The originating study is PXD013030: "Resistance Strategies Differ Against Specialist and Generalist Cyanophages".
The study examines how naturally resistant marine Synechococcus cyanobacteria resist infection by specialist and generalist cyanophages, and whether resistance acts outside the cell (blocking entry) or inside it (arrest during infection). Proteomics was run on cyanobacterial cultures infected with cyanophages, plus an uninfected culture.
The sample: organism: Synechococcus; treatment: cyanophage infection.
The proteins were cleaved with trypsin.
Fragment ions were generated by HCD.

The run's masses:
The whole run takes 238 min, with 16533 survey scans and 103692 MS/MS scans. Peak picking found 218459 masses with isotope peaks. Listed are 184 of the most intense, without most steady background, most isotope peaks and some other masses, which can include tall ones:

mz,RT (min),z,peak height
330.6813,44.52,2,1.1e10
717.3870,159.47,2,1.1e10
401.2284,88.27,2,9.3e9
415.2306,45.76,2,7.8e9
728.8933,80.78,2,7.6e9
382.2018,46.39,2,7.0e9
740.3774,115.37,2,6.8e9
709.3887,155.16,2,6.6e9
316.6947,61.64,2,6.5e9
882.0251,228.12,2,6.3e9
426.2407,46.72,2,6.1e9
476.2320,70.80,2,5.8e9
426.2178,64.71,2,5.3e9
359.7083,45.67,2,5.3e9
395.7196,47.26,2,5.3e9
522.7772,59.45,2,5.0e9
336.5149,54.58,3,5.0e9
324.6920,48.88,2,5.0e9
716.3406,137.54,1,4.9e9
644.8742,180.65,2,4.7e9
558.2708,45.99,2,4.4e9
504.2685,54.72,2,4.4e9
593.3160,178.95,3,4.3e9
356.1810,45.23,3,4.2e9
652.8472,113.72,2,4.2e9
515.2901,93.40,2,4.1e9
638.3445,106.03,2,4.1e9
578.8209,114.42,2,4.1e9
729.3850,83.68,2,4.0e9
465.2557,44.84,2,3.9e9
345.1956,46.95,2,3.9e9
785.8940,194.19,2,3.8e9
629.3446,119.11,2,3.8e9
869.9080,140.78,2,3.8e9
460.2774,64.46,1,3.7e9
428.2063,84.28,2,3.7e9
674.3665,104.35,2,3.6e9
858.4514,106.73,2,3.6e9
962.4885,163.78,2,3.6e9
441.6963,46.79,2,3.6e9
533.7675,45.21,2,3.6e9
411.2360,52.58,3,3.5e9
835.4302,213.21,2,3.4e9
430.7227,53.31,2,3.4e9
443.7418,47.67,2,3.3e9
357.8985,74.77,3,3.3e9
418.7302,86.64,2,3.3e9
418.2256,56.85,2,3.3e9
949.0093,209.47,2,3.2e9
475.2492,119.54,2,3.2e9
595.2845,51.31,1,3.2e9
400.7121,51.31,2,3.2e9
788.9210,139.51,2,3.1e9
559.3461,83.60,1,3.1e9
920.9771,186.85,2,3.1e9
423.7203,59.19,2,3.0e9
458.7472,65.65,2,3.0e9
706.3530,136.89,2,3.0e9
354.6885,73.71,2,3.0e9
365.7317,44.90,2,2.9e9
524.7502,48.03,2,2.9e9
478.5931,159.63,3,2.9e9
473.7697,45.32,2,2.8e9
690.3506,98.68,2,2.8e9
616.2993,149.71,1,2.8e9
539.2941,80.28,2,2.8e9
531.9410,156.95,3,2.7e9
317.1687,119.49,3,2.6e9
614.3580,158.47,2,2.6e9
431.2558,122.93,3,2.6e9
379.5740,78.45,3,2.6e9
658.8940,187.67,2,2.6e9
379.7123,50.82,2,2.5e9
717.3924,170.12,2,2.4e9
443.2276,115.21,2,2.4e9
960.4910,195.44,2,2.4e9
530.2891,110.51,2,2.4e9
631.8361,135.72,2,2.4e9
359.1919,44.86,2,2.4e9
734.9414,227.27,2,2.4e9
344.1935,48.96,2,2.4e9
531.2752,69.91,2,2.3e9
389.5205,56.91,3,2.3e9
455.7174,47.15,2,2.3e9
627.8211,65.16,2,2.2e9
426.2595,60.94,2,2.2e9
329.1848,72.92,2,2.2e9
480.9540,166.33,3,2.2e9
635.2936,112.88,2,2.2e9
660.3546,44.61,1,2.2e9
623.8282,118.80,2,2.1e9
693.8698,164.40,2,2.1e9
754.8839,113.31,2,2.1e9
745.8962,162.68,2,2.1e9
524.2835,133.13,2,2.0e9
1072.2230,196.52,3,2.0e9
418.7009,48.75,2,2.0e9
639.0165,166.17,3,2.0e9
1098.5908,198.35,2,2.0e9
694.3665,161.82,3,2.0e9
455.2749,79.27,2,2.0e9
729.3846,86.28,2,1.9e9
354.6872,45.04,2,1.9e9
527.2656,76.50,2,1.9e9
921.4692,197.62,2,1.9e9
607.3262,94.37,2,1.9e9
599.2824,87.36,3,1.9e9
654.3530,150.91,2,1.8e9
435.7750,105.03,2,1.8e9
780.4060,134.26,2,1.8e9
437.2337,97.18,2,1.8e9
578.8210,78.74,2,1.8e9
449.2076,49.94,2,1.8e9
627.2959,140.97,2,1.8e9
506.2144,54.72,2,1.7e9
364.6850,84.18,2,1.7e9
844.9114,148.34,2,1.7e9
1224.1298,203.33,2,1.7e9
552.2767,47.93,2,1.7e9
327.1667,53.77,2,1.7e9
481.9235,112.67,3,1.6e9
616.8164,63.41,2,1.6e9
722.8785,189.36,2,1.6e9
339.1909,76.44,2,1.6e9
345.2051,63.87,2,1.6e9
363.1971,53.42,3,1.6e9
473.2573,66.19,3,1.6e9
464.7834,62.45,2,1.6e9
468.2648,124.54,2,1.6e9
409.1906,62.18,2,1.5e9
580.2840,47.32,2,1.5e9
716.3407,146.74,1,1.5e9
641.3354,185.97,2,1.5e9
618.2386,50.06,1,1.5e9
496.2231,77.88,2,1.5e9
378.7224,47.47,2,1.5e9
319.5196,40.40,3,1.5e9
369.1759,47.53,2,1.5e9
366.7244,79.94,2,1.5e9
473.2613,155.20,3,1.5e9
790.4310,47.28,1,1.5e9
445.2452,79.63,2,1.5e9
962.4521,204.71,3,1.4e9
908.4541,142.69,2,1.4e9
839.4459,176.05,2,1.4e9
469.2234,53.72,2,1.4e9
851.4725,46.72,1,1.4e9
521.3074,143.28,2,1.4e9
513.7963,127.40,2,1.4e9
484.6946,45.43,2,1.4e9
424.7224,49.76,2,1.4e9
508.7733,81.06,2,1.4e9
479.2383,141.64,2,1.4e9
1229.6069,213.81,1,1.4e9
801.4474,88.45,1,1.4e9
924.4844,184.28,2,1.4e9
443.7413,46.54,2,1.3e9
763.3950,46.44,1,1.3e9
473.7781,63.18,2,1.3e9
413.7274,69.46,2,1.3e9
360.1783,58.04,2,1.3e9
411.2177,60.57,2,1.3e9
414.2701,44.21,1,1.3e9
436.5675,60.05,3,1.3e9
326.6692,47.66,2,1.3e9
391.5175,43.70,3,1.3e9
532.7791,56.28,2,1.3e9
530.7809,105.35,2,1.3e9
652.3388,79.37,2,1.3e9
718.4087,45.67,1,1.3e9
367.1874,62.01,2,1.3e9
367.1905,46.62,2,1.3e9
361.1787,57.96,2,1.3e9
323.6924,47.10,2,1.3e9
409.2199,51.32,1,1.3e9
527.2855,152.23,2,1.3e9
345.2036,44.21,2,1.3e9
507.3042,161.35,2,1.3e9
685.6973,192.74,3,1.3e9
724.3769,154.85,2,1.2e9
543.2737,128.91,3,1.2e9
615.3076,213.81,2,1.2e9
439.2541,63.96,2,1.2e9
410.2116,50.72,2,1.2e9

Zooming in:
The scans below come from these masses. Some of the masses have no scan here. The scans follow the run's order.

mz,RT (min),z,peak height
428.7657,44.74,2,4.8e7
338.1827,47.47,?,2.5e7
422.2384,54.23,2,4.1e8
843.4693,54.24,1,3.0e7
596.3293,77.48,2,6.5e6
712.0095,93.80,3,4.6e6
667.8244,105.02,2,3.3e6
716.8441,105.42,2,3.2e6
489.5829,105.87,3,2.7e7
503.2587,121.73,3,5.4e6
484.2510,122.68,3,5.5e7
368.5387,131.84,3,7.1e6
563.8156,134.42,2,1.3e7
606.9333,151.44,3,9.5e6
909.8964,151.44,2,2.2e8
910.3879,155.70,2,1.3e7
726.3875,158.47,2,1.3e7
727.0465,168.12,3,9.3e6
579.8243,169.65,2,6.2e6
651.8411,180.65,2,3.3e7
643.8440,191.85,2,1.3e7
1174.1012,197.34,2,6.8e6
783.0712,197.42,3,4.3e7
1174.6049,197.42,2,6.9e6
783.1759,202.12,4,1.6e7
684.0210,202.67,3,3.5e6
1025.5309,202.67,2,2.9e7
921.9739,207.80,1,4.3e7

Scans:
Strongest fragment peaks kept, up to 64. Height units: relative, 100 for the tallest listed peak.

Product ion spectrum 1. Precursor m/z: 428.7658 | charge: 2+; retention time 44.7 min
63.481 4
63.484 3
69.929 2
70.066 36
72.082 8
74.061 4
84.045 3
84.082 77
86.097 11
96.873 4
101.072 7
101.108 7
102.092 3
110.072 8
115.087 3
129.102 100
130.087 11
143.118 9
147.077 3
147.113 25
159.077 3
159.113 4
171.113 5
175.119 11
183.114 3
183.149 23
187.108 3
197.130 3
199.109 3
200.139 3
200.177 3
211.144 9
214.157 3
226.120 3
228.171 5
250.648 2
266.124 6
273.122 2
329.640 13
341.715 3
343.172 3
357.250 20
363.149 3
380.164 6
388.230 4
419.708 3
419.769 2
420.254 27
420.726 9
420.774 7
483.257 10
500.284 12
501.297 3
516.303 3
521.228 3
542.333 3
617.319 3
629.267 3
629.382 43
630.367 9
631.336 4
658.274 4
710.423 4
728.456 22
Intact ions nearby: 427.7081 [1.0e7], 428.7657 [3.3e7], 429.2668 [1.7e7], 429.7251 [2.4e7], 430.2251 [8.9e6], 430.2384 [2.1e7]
Marked peaks:
147.113 → y1 +K
357.250 → y3 +PI
542.333 → y5 +GQ
228.171 → b2 +KV
500.284 → b5 +SGQ
250.648 → b5^2+
710.423 → b7 +PI
129.102 → y1-H2O
130.087 → y1-NH3
211.144 → b2-NH3
483.257 → b5-NH3
101.108 → a1
200.177 → a2
419.769 → prec-H2O^2+
420.254 → prec-NH3^2+
273.122 → int SGQ
70.066 → immonium P
72.082 → immonium V
84.045 → immonium Q-NH3
84.082 → immonium K-NH3
86.097 → immonium L/I
101.072 → immonium Q
Sequence: KVSGQPIK
Estimated probability: 0.95

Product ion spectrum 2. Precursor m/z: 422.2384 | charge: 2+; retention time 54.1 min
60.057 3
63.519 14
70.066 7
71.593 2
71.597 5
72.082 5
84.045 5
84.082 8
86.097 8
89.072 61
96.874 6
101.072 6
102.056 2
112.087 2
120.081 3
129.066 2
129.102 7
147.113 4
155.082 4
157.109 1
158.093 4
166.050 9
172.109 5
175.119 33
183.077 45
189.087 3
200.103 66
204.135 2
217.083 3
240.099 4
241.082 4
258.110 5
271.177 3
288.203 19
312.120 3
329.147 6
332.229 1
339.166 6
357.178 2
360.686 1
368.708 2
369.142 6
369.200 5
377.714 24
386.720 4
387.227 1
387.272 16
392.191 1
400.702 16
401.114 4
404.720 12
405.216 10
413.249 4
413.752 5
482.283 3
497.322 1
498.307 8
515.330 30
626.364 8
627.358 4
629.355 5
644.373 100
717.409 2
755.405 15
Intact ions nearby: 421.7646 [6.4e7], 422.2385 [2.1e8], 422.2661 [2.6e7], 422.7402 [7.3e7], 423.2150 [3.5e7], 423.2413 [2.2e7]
Marked peaks:
175.119 → y1 +R
288.203 → y2 +L
387.272 → y3 +V
515.330 → y4 +Q
644.373 → y5 +E
386.720 → y6^2+ +Q
200.103 → b2 +AQ
329.147 → b3 +E
157.109 → y1-H2O
158.093 → y1-NH3
271.177 → y2-NH3
497.322 → y4-H2O
498.307 → y4-NH3
626.364 → y5-H2O
755.405 → y6-NH3
377.714 → y6-H2O^2+
183.077 → b2-NH3
312.120 → b3-NH3
172.109 → a2
240.099 → int QE-H2O
258.110 → int QE
339.166 → int EQV-H2O
357.178 → int EQV
72.082 → immonium V
84.045 → immonium E-H2O
86.097 → immonium L/I
101.072 → immonium Q
102.056 → immonium E
112.087 → immonium R-NH3
Sequence: AQEQVLR
Estimated probability: 0.99

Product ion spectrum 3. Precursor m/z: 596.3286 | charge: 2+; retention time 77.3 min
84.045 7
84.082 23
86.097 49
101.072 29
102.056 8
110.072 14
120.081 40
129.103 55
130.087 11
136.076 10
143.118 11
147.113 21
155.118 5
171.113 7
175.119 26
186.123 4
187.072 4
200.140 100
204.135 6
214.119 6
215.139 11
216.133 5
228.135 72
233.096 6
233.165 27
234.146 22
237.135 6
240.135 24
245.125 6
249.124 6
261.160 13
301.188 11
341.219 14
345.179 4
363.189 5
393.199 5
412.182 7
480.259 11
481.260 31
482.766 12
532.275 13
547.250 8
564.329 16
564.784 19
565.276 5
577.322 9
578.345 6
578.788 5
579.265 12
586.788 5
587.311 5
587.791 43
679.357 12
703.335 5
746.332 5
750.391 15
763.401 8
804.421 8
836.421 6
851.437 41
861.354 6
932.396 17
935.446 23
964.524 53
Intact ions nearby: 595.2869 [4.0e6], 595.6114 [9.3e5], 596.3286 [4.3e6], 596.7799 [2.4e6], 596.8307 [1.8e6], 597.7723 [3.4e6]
Marked peaks:
147.113 → y1 +K
564.329 → y5
679.357 → y6 +D
750.391 → y7 +A
851.437 → y8 +T
964.524 → y9 +I
482.766 → y9^2+
228.135 → b2 +[Carbamidomethyl]-AV
341.219 → b3 +I
129.103 → y1-H2O
130.087 → y1-NH3
101.072 → a1
200.140 → a2
187.072 → int AD
215.139 → int IT
84.082 → immonium K-NH3
86.097 → immonium L/I
120.081 → immonium F
Sequence: [Carbamidomethyl]-AVITADGGFRK
Estimated probability: 0.60

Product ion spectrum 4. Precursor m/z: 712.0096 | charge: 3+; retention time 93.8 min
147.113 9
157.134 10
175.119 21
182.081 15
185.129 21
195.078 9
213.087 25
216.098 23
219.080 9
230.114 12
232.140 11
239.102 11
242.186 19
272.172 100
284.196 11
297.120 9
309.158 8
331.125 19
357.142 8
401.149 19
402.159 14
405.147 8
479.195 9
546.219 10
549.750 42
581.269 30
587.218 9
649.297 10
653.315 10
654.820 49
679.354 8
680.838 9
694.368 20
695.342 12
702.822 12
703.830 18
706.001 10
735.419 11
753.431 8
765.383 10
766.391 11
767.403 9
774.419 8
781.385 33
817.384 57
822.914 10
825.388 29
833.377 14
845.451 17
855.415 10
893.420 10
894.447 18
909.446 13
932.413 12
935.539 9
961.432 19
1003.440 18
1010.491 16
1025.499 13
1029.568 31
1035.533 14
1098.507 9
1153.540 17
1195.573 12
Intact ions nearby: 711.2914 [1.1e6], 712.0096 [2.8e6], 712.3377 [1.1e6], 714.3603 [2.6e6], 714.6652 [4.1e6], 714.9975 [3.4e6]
Marked peaks:
175.119 → y1 +R
232.140 → y2 +G
833.377 → y8
961.432 → y9 +Q
1098.507 → y10 +H
549.750 → y10^2+
654.820 → y12^2+ +PI
825.388 → b7
1035.533 → b9 +PI
706.001 → prec-NH3^3+
216.098 → int TGG
230.114 → int ATG
Sequence: YRGVAYDPIHQDQEATGGR with an M+1 precursor
Estimated probability: 0.90

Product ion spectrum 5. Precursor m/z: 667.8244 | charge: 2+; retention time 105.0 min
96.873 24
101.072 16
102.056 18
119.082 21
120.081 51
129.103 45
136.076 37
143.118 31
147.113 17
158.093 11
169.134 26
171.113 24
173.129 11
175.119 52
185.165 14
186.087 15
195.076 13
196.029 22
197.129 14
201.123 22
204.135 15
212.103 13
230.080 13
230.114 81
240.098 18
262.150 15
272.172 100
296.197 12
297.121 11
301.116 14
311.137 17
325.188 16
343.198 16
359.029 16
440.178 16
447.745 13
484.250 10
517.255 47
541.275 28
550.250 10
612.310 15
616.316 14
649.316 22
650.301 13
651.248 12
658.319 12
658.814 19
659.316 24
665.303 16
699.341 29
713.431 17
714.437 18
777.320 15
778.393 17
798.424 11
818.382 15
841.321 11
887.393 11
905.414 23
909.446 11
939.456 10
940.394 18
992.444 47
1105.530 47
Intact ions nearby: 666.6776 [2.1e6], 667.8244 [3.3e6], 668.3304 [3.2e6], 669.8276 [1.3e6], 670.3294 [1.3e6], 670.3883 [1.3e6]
Marked peaks:
175.119 → y1 +R
616.316 → y6
905.414 → y9 +SSD
992.444 → y10 +S
1105.530 → y11 +L
230.114 → b2 +TQ
343.198 → b3 +L
517.255 → b5 +SS
818.382 → b8 +SDV
158.093 → y1-NH3
887.393 → y9-H2O
212.103 → b2-H2O
325.188 → b3-H2O
658.814 → prec-H2O^2+
659.316 → prec-NH3^2+
101.072 → immonium Q
Sequence: TQLSSSDVPGMGR
Estimated probability: 0.99

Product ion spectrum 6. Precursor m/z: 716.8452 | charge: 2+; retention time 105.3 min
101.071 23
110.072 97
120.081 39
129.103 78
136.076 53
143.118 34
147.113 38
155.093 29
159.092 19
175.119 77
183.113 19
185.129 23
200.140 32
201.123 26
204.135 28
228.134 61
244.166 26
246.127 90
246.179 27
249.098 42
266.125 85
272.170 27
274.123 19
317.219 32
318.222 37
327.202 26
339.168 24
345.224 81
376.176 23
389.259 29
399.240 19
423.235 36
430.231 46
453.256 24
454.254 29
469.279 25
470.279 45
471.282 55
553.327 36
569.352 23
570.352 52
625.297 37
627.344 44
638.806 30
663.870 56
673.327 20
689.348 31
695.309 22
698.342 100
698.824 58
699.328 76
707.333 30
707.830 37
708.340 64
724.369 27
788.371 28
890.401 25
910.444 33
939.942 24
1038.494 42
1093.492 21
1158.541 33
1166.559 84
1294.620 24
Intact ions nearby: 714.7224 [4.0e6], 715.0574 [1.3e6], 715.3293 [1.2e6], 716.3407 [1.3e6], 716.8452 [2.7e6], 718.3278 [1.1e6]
Marked peaks:
175.119 → y1 +R
423.235 → y3 +TF
625.297 → y5 +SD
724.369 → y6 +V
910.444 → y7 +W
1038.494 → y8 +Q
1166.559 → y9 +Q
1294.620 → y10 +Q
266.125 → b2 +HQ
638.806 → y10-H2O^2+
249.098 → b2-NH3
376.176 → b3-H2O
707.333 → prec-H2O^2+
707.830 → prec-NH3^2+
101.071 → immonium Q
110.072 → immonium H
120.081 → immonium F
159.092 → immonium W
Sequence: HQQQWVSDTFR with an M+1 precursor
Estimated probability: 0.99

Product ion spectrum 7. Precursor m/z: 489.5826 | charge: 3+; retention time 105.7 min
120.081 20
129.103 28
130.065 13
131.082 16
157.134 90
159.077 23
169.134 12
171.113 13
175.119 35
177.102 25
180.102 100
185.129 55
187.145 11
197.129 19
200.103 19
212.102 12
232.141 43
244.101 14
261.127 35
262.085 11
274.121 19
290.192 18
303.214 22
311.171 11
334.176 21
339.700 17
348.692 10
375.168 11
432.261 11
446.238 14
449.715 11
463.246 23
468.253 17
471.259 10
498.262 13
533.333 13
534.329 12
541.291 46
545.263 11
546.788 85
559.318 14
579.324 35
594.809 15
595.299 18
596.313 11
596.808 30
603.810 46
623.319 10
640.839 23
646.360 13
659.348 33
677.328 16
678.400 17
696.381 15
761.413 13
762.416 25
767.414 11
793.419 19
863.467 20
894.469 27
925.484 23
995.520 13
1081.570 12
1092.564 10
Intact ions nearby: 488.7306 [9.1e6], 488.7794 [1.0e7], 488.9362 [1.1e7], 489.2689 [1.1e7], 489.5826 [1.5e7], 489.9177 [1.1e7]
Marked peaks:
175.119 → y1 +R
303.214 → y2 +K
432.261 → y3 +E
579.324 → y4 +F
678.400 → y5 +V
339.700 → y5^2+
793.419 → y6 +D
894.469 → y7 +T
995.520 → y8 +T
498.262 → y8^2+
1092.564 → y9 +P
546.788 → y9^2+
603.810 → y10^2+ +N
677.328 → y11^2+ +M[Oxidation]
261.127 → b2 +LM[Oxidation]
375.168 → b3 +N
594.809 → y10-H2O^2+
595.299 → y10-NH3^2+
197.129 → b2-CH4SO
311.171 → b3-CH4SO
468.253 → prec-CH4SO^3+
120.081 → immonium F
Sequence: LM[Oxidation]NPTTDVFEKR
Estimated probability: 0.99

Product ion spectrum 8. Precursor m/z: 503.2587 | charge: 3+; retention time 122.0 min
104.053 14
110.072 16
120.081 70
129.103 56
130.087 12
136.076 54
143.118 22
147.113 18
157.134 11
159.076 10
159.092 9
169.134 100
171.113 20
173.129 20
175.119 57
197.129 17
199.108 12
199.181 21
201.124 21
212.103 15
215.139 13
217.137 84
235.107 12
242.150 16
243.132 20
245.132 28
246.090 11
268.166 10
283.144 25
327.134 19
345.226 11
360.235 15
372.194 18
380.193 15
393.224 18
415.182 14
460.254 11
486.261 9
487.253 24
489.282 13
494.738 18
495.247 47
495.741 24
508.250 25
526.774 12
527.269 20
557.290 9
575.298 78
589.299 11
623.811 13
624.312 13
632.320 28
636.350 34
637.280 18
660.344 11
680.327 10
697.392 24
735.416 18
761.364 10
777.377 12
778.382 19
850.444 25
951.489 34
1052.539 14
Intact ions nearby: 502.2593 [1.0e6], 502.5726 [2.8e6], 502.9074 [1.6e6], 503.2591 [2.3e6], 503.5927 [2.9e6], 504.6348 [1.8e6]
Marked peaks:
175.119 → y1 +R
360.235 → y2 +K[Carbamidomethyl]
489.282 → y3 +E
636.350 → y4 +F
735.416 → y5 +V
850.444 → y6 +D
951.489 → y7 +T
1052.539 → y8 +T
526.774 → y8^2+
575.298 → y9^2+ +P
632.320 → y10^2+ +N
245.132 → b2 +LM
623.811 → y10-NH3^2+
217.137 → a2
415.182 → int PTTD
104.053 → immonium M
120.081 → immonium F
624.312 → y10-NH3^2+ iso1
Sequence: LMNPTTDVFEK[Carbamidomethyl]R
Estimated probability: 0.90

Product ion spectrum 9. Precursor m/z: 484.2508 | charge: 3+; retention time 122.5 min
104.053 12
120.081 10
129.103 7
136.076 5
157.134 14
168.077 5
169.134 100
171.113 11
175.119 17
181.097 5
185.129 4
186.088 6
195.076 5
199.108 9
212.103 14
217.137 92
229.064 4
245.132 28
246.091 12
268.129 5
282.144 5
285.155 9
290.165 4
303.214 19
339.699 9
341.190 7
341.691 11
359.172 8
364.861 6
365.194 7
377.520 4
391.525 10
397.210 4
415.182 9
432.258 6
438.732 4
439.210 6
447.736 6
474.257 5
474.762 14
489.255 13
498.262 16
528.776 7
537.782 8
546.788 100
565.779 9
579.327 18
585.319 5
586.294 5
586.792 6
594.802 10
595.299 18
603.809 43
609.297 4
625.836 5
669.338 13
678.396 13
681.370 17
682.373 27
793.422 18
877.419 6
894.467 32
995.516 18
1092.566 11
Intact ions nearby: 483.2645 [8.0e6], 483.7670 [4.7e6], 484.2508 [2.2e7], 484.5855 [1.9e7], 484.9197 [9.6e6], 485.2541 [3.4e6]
Compared with scan 8, this peptide measures about 57.02 Da lighter. Recurring here: scan 8's b2 and y1. Moved by the same mass: scan 8's y2 to 303.214, y3 to 432.258, y4 to 579.327, y5 to 678.396, y6 to 793.422.
Marked peaks:
175.119 → y1 +R
303.214 → y2 +K
432.258 → y3 +E
579.327 → y4 +F
290.165 → y4^2+
678.396 → y5 +V
339.699 → y5^2+
793.422 → y6 +D
397.210 → y6^2+
894.467 → y7 +T
447.736 → y7^2+
995.516 → y8 +T
498.262 → y8^2+
1092.566 → y9 +P
546.788 → y9^2+
364.861 → y9^3+
603.809 → y10^2+ +N
669.338 → y11^2+ +M
245.132 → b2 +LM
359.172 → b3 +N
438.732 → y7-H2O^2+
489.255 → y8-H2O^2+
537.782 → y9-H2O^2+
594.802 → y10-H2O^2+
595.299 → y10-NH3^2+
217.137 → a2
171.113 → int PT-CO
181.097 → int PT-H2O
199.108 → int PT
212.103 → int NP
246.091 → int MN
415.182 → int PTTD
104.053 → immonium M
120.081 → immonium F
365.194 → y9^3+ iso1
Sequence: LMNPTTDVFEKR
Estimated probability: 0.99

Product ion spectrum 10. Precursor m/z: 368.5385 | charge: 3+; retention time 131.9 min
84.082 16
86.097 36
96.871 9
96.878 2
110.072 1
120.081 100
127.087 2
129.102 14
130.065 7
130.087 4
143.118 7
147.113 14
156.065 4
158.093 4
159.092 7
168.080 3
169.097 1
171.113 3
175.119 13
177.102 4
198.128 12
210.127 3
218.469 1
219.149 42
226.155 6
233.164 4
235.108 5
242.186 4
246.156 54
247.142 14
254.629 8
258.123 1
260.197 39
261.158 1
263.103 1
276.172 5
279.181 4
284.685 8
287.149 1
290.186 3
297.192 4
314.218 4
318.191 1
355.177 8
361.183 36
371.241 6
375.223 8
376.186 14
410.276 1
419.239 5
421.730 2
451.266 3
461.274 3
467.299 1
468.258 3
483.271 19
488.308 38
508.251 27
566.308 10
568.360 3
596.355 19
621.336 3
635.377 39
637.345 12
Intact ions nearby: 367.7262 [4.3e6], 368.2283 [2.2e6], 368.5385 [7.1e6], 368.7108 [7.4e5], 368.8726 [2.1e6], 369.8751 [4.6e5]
Marked peaks:
175.119 → y1 +R
246.156 → y2 +A
361.183 → y3 +D
508.251 → y4 +F
254.629 → y4^2+
621.336 → y5 +L
226.155 → b2 +KP
297.192 → b3 +A
483.271 → b4 +W
596.355 → b5 +L
158.093 → y1-NH3
279.181 → b3-H2O
568.360 → a5
169.097 → int PA
233.164 → int LF-CO
235.108 → int FD-CO
258.123 → int AW
261.158 → int LF
263.103 → int FD
355.177 → int PAW
376.186 → int LFD
468.258 → int PAWL
84.082 → immonium K-NH3
86.097 → immonium L/I
120.081 → immonium F
159.092 → immonium W
Sequence: KPAWLFDAR
Estimated probability: 0.99

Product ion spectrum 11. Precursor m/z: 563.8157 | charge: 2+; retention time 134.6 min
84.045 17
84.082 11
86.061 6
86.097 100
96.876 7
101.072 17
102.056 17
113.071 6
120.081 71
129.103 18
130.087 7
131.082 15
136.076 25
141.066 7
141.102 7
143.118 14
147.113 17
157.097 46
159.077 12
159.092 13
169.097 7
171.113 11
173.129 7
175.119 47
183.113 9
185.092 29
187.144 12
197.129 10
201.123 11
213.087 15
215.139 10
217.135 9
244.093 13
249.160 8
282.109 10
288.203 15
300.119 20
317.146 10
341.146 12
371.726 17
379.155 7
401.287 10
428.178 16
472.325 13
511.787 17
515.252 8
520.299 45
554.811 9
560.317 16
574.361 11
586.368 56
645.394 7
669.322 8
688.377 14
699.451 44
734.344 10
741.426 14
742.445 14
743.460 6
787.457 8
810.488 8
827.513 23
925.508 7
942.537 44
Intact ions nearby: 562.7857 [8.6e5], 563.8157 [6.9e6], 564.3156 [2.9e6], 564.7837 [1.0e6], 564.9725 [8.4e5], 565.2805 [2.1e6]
Marked peaks:
175.119 → y1 +R
288.203 → y2 +I
401.287 → y3 +L
472.325 → y4 +A
586.368 → y5 +N
699.451 → y6 +L
827.513 → y7 +Q
942.537 → y8 +D
520.299 → y9^2+ +P
185.092 → b2 +SP
300.119 → b3 +D
428.178 → b4 +Q
810.488 → y7-NH3
925.508 → y8-NH3
511.787 → y9-NH3^2+
282.109 → b3-H2O
157.097 → a2
554.811 → prec-H2O^2+
213.087 → int PD
244.093 → int DQ
341.146 → int PDQ
84.045 → immonium Q-NH3
86.097 → immonium L/I
101.072 → immonium Q
Sequence: SPDQLNALIR
Estimated probability: 0.99

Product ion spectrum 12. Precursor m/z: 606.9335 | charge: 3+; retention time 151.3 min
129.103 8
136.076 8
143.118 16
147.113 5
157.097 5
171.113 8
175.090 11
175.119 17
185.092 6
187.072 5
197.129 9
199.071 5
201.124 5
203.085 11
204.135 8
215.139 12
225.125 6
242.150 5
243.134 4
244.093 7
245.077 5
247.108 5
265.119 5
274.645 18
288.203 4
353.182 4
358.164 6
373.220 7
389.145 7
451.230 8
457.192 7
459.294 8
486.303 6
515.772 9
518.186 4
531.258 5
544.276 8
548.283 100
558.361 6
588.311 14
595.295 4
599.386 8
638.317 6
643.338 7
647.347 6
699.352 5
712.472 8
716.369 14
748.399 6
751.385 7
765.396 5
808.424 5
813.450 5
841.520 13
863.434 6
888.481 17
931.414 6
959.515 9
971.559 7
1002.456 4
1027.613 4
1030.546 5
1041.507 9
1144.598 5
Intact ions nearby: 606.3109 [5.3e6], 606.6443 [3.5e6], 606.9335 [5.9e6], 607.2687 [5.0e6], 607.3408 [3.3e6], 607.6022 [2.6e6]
Marked peaks:
175.119 → y1 +R
451.230 → y3 +FE
548.283 → y4 +P
274.645 → y4^2+
647.347 → y5 +V
748.399 → y6 +T
863.434 → y7 +D
531.258 → y4-NH3
389.145 → b3-H2O
518.186 → b4-H2O
265.119 → a2
136.076 → immonium Y
Sequence: EYNESFGEDTVPFER
Estimated probability: 0.90

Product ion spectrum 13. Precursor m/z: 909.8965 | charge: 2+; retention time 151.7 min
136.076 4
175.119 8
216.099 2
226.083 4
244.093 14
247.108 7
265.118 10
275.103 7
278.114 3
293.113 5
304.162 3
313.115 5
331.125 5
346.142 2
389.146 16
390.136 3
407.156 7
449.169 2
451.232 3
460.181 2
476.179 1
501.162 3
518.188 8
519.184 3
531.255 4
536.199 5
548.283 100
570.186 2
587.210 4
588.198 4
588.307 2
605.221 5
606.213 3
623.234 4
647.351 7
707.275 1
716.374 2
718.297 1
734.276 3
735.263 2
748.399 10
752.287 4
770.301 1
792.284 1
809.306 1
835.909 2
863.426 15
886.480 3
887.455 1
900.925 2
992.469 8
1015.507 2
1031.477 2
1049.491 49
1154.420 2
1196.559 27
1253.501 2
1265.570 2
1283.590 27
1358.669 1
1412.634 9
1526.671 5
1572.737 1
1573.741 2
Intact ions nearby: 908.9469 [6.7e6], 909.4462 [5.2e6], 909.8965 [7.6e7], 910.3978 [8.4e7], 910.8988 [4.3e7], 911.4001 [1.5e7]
Same neutral mass as scan 12, in a different charge state and at about the same time. The peaks in common include scan 12's y1, y3, y4, y5, y6 and y7.
Marked peaks:
175.119 → y1 +R
304.162 → y2 +E
451.232 → y3 +F
548.283 → y4 +P
647.351 → y5 +V
748.399 → y6 +T
863.426 → y7 +D
992.469 → y8 +E
1049.491 → y9 +G
1196.559 → y10 +F
1283.590 → y11 +S
1412.634 → y12 +E
1526.671 → y13 +N
293.113 → b2 +EY
407.156 → b3 +N
536.199 → b4 +E
623.234 → b5 +S
770.301 → b6 +F
531.255 → y4-NH3
1031.477 → y9-H2O
1265.570 → y11-H2O
275.103 → b2-H2O
389.146 → b3-H2O
518.188 → b4-H2O
605.221 → b5-H2O
752.287 → b6-H2O
809.306 → b7-H2O
1154.420 → b10-H2O
1253.501 → b11-H2O
265.118 → a2
216.099 → int NE-CO
226.083 → int NE-H2O
244.093 → int NE
278.114 → int YN
313.115 → int NES-H2O
331.125 → int NES
449.169 → int FGED
136.076 → immonium Y
Sequence: EYNESFGEDTVPFER
Estimated probability: 0.99

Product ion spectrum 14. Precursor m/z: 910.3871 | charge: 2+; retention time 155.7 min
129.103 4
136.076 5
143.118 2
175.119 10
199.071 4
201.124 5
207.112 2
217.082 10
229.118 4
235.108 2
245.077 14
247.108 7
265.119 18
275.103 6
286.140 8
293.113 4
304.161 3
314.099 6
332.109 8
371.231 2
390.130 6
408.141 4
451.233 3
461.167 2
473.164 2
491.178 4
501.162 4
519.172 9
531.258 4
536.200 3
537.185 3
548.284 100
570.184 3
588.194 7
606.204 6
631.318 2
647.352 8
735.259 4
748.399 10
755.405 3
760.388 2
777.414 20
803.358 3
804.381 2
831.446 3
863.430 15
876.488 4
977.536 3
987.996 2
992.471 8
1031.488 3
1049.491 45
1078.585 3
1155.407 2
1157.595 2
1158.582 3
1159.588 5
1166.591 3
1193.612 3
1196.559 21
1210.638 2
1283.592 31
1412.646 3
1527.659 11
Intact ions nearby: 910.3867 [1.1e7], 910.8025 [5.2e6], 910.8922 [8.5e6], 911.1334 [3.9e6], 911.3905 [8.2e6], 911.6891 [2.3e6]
Compared with scan 12, this peptide measures about 0.98 Da heavier. Shared peaks include that scan's y1, y3, y4, y5, y6 and y7.
Marked peaks:
175.119 → y1 +R
304.161 → y2 +E
451.233 → y3 +F
548.284 → y4 +P
647.352 → y5 +V
748.399 → y6 +T
863.430 → y7 +D
992.471 → y8 +E
1049.491 → y9 +G
1196.559 → y10 +F
1283.592 → y11 +S
1412.646 → y12 +E
1527.659 → y13 +N[Deamidated]
293.113 → b2 +EY
408.141 → b3 +N[Deamidated]
537.185 → b4 +E
531.258 → y4-NH3
1031.488 → y9-H2O
275.103 → b2-H2O
390.130 → b3-H2O
519.172 → b4-H2O
606.204 → b5-H2O
1155.407 → b10-H2O
265.119 → a2
199.071 → int ES-H2O
201.124 → int TV
207.112 → int SF-CO
217.082 → int ES
235.108 → int SF
245.077 → int N[Deamidated]E
314.099 → int N[Deamidated]ES-H2O
332.109 → int N[Deamidated]ES
136.076 → immonium Y
Sequence: EYN[Deamidated]ESFGEDTVPFER
Estimated probability: 0.99

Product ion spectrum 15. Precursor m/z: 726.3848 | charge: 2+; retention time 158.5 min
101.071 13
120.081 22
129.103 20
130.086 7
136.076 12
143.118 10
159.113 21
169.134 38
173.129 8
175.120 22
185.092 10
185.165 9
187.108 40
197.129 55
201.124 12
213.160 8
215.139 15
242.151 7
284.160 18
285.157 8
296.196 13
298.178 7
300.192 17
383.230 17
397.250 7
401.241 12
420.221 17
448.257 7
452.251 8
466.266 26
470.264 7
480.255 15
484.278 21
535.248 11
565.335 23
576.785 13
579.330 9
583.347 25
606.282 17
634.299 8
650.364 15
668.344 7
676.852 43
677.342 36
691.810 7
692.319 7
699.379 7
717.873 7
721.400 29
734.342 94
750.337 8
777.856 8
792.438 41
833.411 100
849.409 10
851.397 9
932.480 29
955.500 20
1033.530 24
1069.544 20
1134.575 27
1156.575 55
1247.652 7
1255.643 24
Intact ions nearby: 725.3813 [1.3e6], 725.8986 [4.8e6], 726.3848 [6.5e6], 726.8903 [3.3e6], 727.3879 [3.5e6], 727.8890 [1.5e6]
Marked peaks:
175.120 → y1 +R
480.255 → y4 +SAF
579.330 → y5 +V
650.364 → y6 +A
721.400 → y7 +A
792.438 → y8 +A
955.500 → y9 +Y
1069.544 → y10 +N
1156.575 → y11 +S
1255.643 → y12 +V
676.852 → y13^2+ +P
197.129 → b2 +VP
296.196 → b3 +V
383.230 → b4 +S
668.344 → y13-NH3^2+
169.134 → a2
717.873 → prec-NH3^2+
242.151 → int AAV
284.160 → int PVS
120.081 → immonium F
136.076 → immonium Y
Sequence: VPVSNYAAAVSAFR
Estimated probability: 0.99

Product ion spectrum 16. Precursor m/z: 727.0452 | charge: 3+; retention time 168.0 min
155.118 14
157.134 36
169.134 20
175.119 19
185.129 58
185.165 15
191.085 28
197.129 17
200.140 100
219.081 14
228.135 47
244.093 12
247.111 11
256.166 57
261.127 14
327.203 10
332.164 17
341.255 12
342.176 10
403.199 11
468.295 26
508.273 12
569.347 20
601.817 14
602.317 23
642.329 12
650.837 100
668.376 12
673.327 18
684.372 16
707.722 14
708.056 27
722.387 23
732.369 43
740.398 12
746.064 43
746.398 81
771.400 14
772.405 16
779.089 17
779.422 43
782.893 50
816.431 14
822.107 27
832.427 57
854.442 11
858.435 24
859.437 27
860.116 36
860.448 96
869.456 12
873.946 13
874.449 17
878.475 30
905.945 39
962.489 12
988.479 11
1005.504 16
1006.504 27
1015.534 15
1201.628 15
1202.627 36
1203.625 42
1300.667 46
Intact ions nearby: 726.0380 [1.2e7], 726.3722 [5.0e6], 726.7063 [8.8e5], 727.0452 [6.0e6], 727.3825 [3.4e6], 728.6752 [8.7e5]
Marked peaks:
175.119 → y1 +R
722.387 → y6
878.475 → y8 +GV
1015.534 → y9 +H
508.273 → y9^2+
1203.625 → y11 +ST
602.317 → y11^2+
1300.667 → y12 +P
650.837 → y12^2+
732.369 → y13^2+ +Y
782.893 → y14^2+ +T
832.427 → y15^2+ +V
905.945 → y16^2+ +M[Oxidation]
962.489 → y17^2+ +L
185.129 → b2 +LA
256.166 → b3 +A
873.946 → y16-CH4SO^2+
642.329 → b12-H2O^2+
858.435 → b16-H2O^2+
157.134 → a2
247.111 → int M[Oxidation]V
261.127 → int LM[Oxidation]
332.164 → int ALM[Oxidation]
403.199 → int AALM[Oxidation]
874.449 → y16-CH4SO^2+ iso1
Sequence: LAALM[Oxidation]VTYPSTHGVFETGIR
Estimated probability: 0.99

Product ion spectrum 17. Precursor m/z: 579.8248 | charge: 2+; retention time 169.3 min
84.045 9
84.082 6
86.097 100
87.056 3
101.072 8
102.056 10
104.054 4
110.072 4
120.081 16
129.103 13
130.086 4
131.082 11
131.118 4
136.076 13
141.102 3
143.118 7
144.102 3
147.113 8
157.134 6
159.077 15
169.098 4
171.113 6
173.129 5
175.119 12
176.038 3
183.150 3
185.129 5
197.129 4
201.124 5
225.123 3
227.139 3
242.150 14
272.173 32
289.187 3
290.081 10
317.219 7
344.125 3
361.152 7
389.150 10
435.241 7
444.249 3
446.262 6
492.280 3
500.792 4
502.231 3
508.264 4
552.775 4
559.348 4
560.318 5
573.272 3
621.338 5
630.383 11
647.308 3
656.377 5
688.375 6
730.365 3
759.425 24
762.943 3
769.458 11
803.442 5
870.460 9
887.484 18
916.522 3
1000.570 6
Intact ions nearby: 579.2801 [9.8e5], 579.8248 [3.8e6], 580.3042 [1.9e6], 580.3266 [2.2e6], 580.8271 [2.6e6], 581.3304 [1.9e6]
Marked peaks:
147.113 → y1 +K
317.219 → y3 +GL
446.262 → y4 +E
559.348 → y5 +L
630.383 → y6 +A
759.425 → y7 +E
887.484 → y8 +Q
444.249 → y8^2+
1000.570 → y9 +L
500.792 → y9^2+
159.077 → b2 +SA
129.103 → y1-H2O
130.086 → y1-NH3
870.460 → y8-NH3
435.241 → y8-H2O^2+
492.280 → y9-NH3^2+
131.082 → a2
143.118 → int GL-CO
157.134 → int AL-CO
171.113 → int GL
185.129 → int AL
242.150 → int LQ
84.045 → immonium E-H2O
84.082 → immonium K-NH3
86.097 → immonium L/I
101.072 → immonium Q
102.056 → immonium E
Sequence: SALQEALEGLK
Estimated probability: 0.99

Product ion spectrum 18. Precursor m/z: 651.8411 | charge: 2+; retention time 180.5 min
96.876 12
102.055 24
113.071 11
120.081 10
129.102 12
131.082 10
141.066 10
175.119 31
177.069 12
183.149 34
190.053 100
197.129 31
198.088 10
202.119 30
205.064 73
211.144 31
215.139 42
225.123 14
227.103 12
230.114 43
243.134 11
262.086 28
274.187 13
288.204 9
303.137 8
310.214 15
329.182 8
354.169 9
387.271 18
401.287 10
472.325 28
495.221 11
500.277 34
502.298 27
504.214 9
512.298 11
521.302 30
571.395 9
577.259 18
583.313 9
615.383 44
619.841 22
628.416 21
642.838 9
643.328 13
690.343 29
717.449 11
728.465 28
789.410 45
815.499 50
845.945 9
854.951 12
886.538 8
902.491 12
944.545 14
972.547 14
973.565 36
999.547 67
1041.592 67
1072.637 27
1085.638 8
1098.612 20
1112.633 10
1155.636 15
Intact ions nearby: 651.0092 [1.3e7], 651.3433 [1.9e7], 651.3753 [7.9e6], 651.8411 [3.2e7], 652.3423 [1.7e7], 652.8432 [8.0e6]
Marked peaks:
175.119 → y1 +R
274.187 → y2 +V
387.271 → y3 +I
502.298 → y4 +D
615.383 → y5 +L
728.465 → y6 +L
815.499 → y7 +S
944.545 → y8 +E
1041.592 → y9 +P
521.302 → y9^2+
1098.612 → y10 +G
1155.636 → y11 +G
205.064 → b2 +M[Oxidation]G
262.086 → b3 +G
512.298 → y9-H2O^2+
141.066 → b2-CH4SO
198.088 → b3-CH4SO
177.069 → a2
619.841 → prec-CH4SO^2+
642.838 → prec-H2O^2+
643.328 → prec-NH3^2+
102.055 → immonium E
Sequence: M[Oxidation]GGPESLLDIVR
Estimated probability: 0.99
Probable second peptide in the scan: EIELEDHIENTGVALIR (3+, m/z 651.01): b2 243.134, y2 288.204, y3 401.287, y4 472.325, y5 571.395, y6 628.416, y9 972.547, y10 1085.638

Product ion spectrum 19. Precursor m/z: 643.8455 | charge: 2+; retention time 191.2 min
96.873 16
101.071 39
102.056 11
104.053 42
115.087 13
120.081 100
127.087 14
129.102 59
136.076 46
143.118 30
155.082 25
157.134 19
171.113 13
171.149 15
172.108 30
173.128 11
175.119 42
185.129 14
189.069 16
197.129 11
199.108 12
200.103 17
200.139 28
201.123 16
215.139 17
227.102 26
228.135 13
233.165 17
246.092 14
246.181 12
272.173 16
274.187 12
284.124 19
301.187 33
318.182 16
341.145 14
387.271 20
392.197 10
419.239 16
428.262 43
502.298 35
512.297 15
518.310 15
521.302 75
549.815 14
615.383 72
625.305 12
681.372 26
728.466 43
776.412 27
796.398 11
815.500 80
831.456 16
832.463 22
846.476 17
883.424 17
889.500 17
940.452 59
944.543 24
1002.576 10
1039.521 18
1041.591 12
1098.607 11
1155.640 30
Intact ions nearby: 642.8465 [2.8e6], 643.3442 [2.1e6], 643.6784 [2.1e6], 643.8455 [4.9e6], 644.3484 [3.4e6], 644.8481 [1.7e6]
Relative to scan 18, the neutral mass is about 15.99 Da lighter. Recurring here: scan 18's y5, y6, y7, y8, y9, y9^2+, y10 and y11. Moved by the same mass: scan 18's b2 to 189.069, b3 to 246.092.
Marked peaks:
175.119 → y1 +R
274.187 → y2 +V
387.271 → y3 +I
502.298 → y4 +D
615.383 → y5 +L
728.466 → y6 +L
815.500 → y7 +S
944.543 → y8 +E
1041.591 → y9 +P
521.302 → y9^2+
1098.607 → y10 +G
549.815 → y10^2+
1155.640 → y11 +G
189.069 → b2 +MG
246.092 → b3 +G
512.297 → y9-H2O^2+
284.124 → int GPE
341.145 → int GGPE
102.056 → immonium E
104.053 → immonium M
Sequence: MGGPESLLDIVR
Estimated probability: 0.99

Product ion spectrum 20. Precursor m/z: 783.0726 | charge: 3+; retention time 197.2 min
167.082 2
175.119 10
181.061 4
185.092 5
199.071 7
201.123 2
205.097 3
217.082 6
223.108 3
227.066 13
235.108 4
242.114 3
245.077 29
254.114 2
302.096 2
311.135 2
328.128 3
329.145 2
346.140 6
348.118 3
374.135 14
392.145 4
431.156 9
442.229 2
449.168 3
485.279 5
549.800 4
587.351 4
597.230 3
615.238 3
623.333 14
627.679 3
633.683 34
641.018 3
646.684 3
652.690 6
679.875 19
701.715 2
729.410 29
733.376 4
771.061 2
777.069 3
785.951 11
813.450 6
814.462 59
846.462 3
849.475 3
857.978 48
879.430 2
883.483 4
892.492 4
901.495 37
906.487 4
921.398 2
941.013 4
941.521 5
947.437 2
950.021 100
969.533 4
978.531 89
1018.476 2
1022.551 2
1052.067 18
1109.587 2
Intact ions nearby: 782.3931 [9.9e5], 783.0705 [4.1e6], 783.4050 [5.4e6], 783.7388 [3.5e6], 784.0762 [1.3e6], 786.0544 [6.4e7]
Marked peaks:
175.119 → y1 +R
587.351 → y5
813.450 → y7 +PE
485.279 → y8^2+ +R
549.800 → y9^2+ +E
623.333 → y10^2+ +F
679.875 → y11^2+ +L
729.410 → y12^2+ +V
785.951 → y13^2+ +I
814.462 → y14^2+ +G
857.978 → y15^2+ +S
901.495 → y16^2+ +S
950.021 → y17^2+ +P
978.531 → y18^2+ +G
652.690 → y18^3+
1052.067 → y19^2+ +F
701.715 → y19^3+
1109.587 → y20^2+ +D
245.077 → b2 +ED
392.145 → b3 +F
449.168 → b4 +G
892.492 → y16-H2O^2+
941.013 → y17-H2O^2+
227.066 → b2-H2O
374.135 → b3-H2O
431.156 → b4-H2O
615.238 → b6-H2O
217.082 → a2
777.069 → prec-H2O^3+
167.082 → int PS-H2O
185.092 → int PS
205.097 → int FG
242.114 → int GPS
329.145 → int GPSS
442.229 → int PSSGI
941.521 → y17-H2O^2+ iso1
Sequence: EDFGPSSGIVLFERPEALVER
Estimated probability: 0.99

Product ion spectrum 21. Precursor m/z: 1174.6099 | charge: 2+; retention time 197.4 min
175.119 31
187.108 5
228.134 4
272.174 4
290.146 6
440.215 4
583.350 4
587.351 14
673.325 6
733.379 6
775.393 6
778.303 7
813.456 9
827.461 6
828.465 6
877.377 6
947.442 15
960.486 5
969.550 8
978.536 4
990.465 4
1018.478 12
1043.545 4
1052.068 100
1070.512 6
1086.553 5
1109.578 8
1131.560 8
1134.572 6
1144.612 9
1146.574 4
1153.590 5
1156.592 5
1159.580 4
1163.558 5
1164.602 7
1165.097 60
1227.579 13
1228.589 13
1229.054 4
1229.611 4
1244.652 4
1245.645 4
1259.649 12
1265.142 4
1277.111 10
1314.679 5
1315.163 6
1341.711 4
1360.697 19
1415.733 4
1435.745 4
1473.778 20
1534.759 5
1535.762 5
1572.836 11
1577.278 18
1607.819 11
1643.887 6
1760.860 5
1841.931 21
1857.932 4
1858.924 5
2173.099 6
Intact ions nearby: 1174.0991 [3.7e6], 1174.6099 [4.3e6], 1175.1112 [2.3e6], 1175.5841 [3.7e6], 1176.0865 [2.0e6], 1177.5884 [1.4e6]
Marked peaks:
175.119 → y1 +R
587.351 → y5
813.456 → y7 +PE
969.550 → y8 +R
1245.645 → y10 +FE
978.536 → y18^2+
1052.068 → y19^2+ +F
1109.578 → y20^2+ +D
1534.759 → b14
1760.860 → b16 +PE
2173.099 → b20
1341.711 → y11-NH3
1043.545 → y19-NH3^2+
1165.097 → prec-H2O^2+
1535.762 → b14 iso1
Sequence: EDFGPSSGIVLFERPEALVER with an M+1 precursor
Estimated probability: 0.90

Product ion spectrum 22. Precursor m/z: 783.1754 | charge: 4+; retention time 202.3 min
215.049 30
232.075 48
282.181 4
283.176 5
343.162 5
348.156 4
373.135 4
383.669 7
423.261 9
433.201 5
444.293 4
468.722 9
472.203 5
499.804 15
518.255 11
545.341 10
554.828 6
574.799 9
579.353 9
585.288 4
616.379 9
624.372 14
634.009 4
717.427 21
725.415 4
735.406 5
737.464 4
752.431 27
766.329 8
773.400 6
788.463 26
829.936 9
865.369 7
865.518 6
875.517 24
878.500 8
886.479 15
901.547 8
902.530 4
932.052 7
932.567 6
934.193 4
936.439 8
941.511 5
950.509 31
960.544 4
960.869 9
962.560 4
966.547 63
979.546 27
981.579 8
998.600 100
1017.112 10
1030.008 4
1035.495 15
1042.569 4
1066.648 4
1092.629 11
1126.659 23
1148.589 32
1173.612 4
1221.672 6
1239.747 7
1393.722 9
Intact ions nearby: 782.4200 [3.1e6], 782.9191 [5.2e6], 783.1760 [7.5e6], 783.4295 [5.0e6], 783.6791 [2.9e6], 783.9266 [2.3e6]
Marked peaks:
444.293 → y4
545.341 → y5 +T
616.379 → y6 +A
717.427 → y7 +T
788.463 → y8 +A
901.547 → y9 +L
998.600 → y10 +P
499.804 → y10^2+
1126.659 → y11 +Q
1239.747 → y12 +L
875.517 → y17^2+
932.052 → y18^2+ +L
1017.112 → y20^2+ +AV
1066.648 → y21^2+ +V
934.193 → y28^3+
966.547 → y29^3+ +P
232.075 → b2 +AC[Carbamidomethyl]
554.828 → y11-H2O^2+
282.181 → int PLA
283.176 → int PGK
624.372 → int PGKDLL
Sequence: AC[Carbamidomethyl]PSC[Carbamidomethyl]GGLGHVAVLPGKDLLQPLATATGLVR with an M+1 precursor
Estimated probability: 0.99

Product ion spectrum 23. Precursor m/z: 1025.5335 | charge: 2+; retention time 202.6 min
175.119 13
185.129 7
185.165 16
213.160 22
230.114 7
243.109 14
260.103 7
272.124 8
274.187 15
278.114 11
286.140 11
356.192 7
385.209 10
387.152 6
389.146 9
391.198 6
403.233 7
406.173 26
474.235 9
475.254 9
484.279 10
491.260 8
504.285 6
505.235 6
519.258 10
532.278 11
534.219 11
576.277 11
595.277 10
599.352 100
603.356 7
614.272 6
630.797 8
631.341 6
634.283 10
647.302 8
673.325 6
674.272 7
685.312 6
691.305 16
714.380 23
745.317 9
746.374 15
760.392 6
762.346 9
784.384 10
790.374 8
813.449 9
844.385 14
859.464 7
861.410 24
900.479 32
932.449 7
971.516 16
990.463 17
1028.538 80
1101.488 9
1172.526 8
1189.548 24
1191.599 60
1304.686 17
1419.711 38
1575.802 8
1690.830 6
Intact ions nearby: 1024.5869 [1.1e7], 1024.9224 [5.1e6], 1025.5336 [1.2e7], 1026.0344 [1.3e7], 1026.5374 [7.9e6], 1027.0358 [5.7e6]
Marked peaks:
175.119 → y1 +R
274.187 → y2 +V
403.233 → y3 +E
599.352 → y5 +PV
714.380 → y6 +D
813.449 → y7 +V
900.479 → y8 +S
971.516 → y9 +A
1028.538 → y10 +G
1191.599 → y11 +Y
1304.686 → y12 +L
1419.711 → y13 +D
1575.802 → y15 +GV
1690.830 → y16 +D
213.160 → b2 +VL
475.254 → b4 +FD
532.278 → b5 +G
631.341 → b6 +V
746.374 → b7 +D
859.464 → b8 +L
185.165 → a2
504.285 → a5
272.124 → int DGV
385.209 → int GVDL
387.152 → int DGVD
Sequence: VLFDGVDLYGASVDPVEVR
Estimated probability: 0.99

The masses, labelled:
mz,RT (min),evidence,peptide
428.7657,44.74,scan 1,KVSGQPIK
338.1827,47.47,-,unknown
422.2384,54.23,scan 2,AQEQVLR
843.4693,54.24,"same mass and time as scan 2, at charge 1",AQEQVLR
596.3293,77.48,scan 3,[Carbamidomethyl]-AVITADGGFRK (uncertain)
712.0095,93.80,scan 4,YRGVAYDPIHQDQEATGGR with an M+1 precursor
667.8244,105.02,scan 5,TQLSSSDVPGMGR
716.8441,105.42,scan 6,HQQQWVSDTFR with an M+1 precursor
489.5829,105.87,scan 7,LM[Oxidation]NPTTDVFEKR
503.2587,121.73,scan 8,LMNPTTDVFEK[Carbamidomethyl]R
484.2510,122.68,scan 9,LMNPTTDVFEKR
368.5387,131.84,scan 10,KPAWLFDAR
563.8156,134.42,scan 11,SPDQLNALIR
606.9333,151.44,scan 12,EYNESFGEDTVPFER
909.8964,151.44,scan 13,EYNESFGEDTVPFER
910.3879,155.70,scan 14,EYN[Deamidated]ESFGEDTVPFER
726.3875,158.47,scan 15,VPVSNYAAAVSAFR
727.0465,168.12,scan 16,LAALM[Oxidation]VTYPSTHGVFETGIR
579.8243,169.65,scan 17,SALQEALEGLK
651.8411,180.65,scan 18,M[Oxidation]GGPESLLDIVR
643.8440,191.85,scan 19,MGGPESLLDIVR
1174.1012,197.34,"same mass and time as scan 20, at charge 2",EDFGPSSGIVLFERPEALVER
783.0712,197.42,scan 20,EDFGPSSGIVLFERPEALVER
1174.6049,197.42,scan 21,EDFGPSSGIVLFERPEALVER with an M+1 precursor
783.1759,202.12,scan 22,AC[Carbamidomethyl]PSC[Carbamidomethyl]GGLGHVAVLPGKDLLQPLATATGLVR with an M+1 precursor
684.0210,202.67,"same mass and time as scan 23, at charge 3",VLFDGVDLYGASVDPVEVR
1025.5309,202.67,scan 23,VLFDGVDLYGASVDPVEVR
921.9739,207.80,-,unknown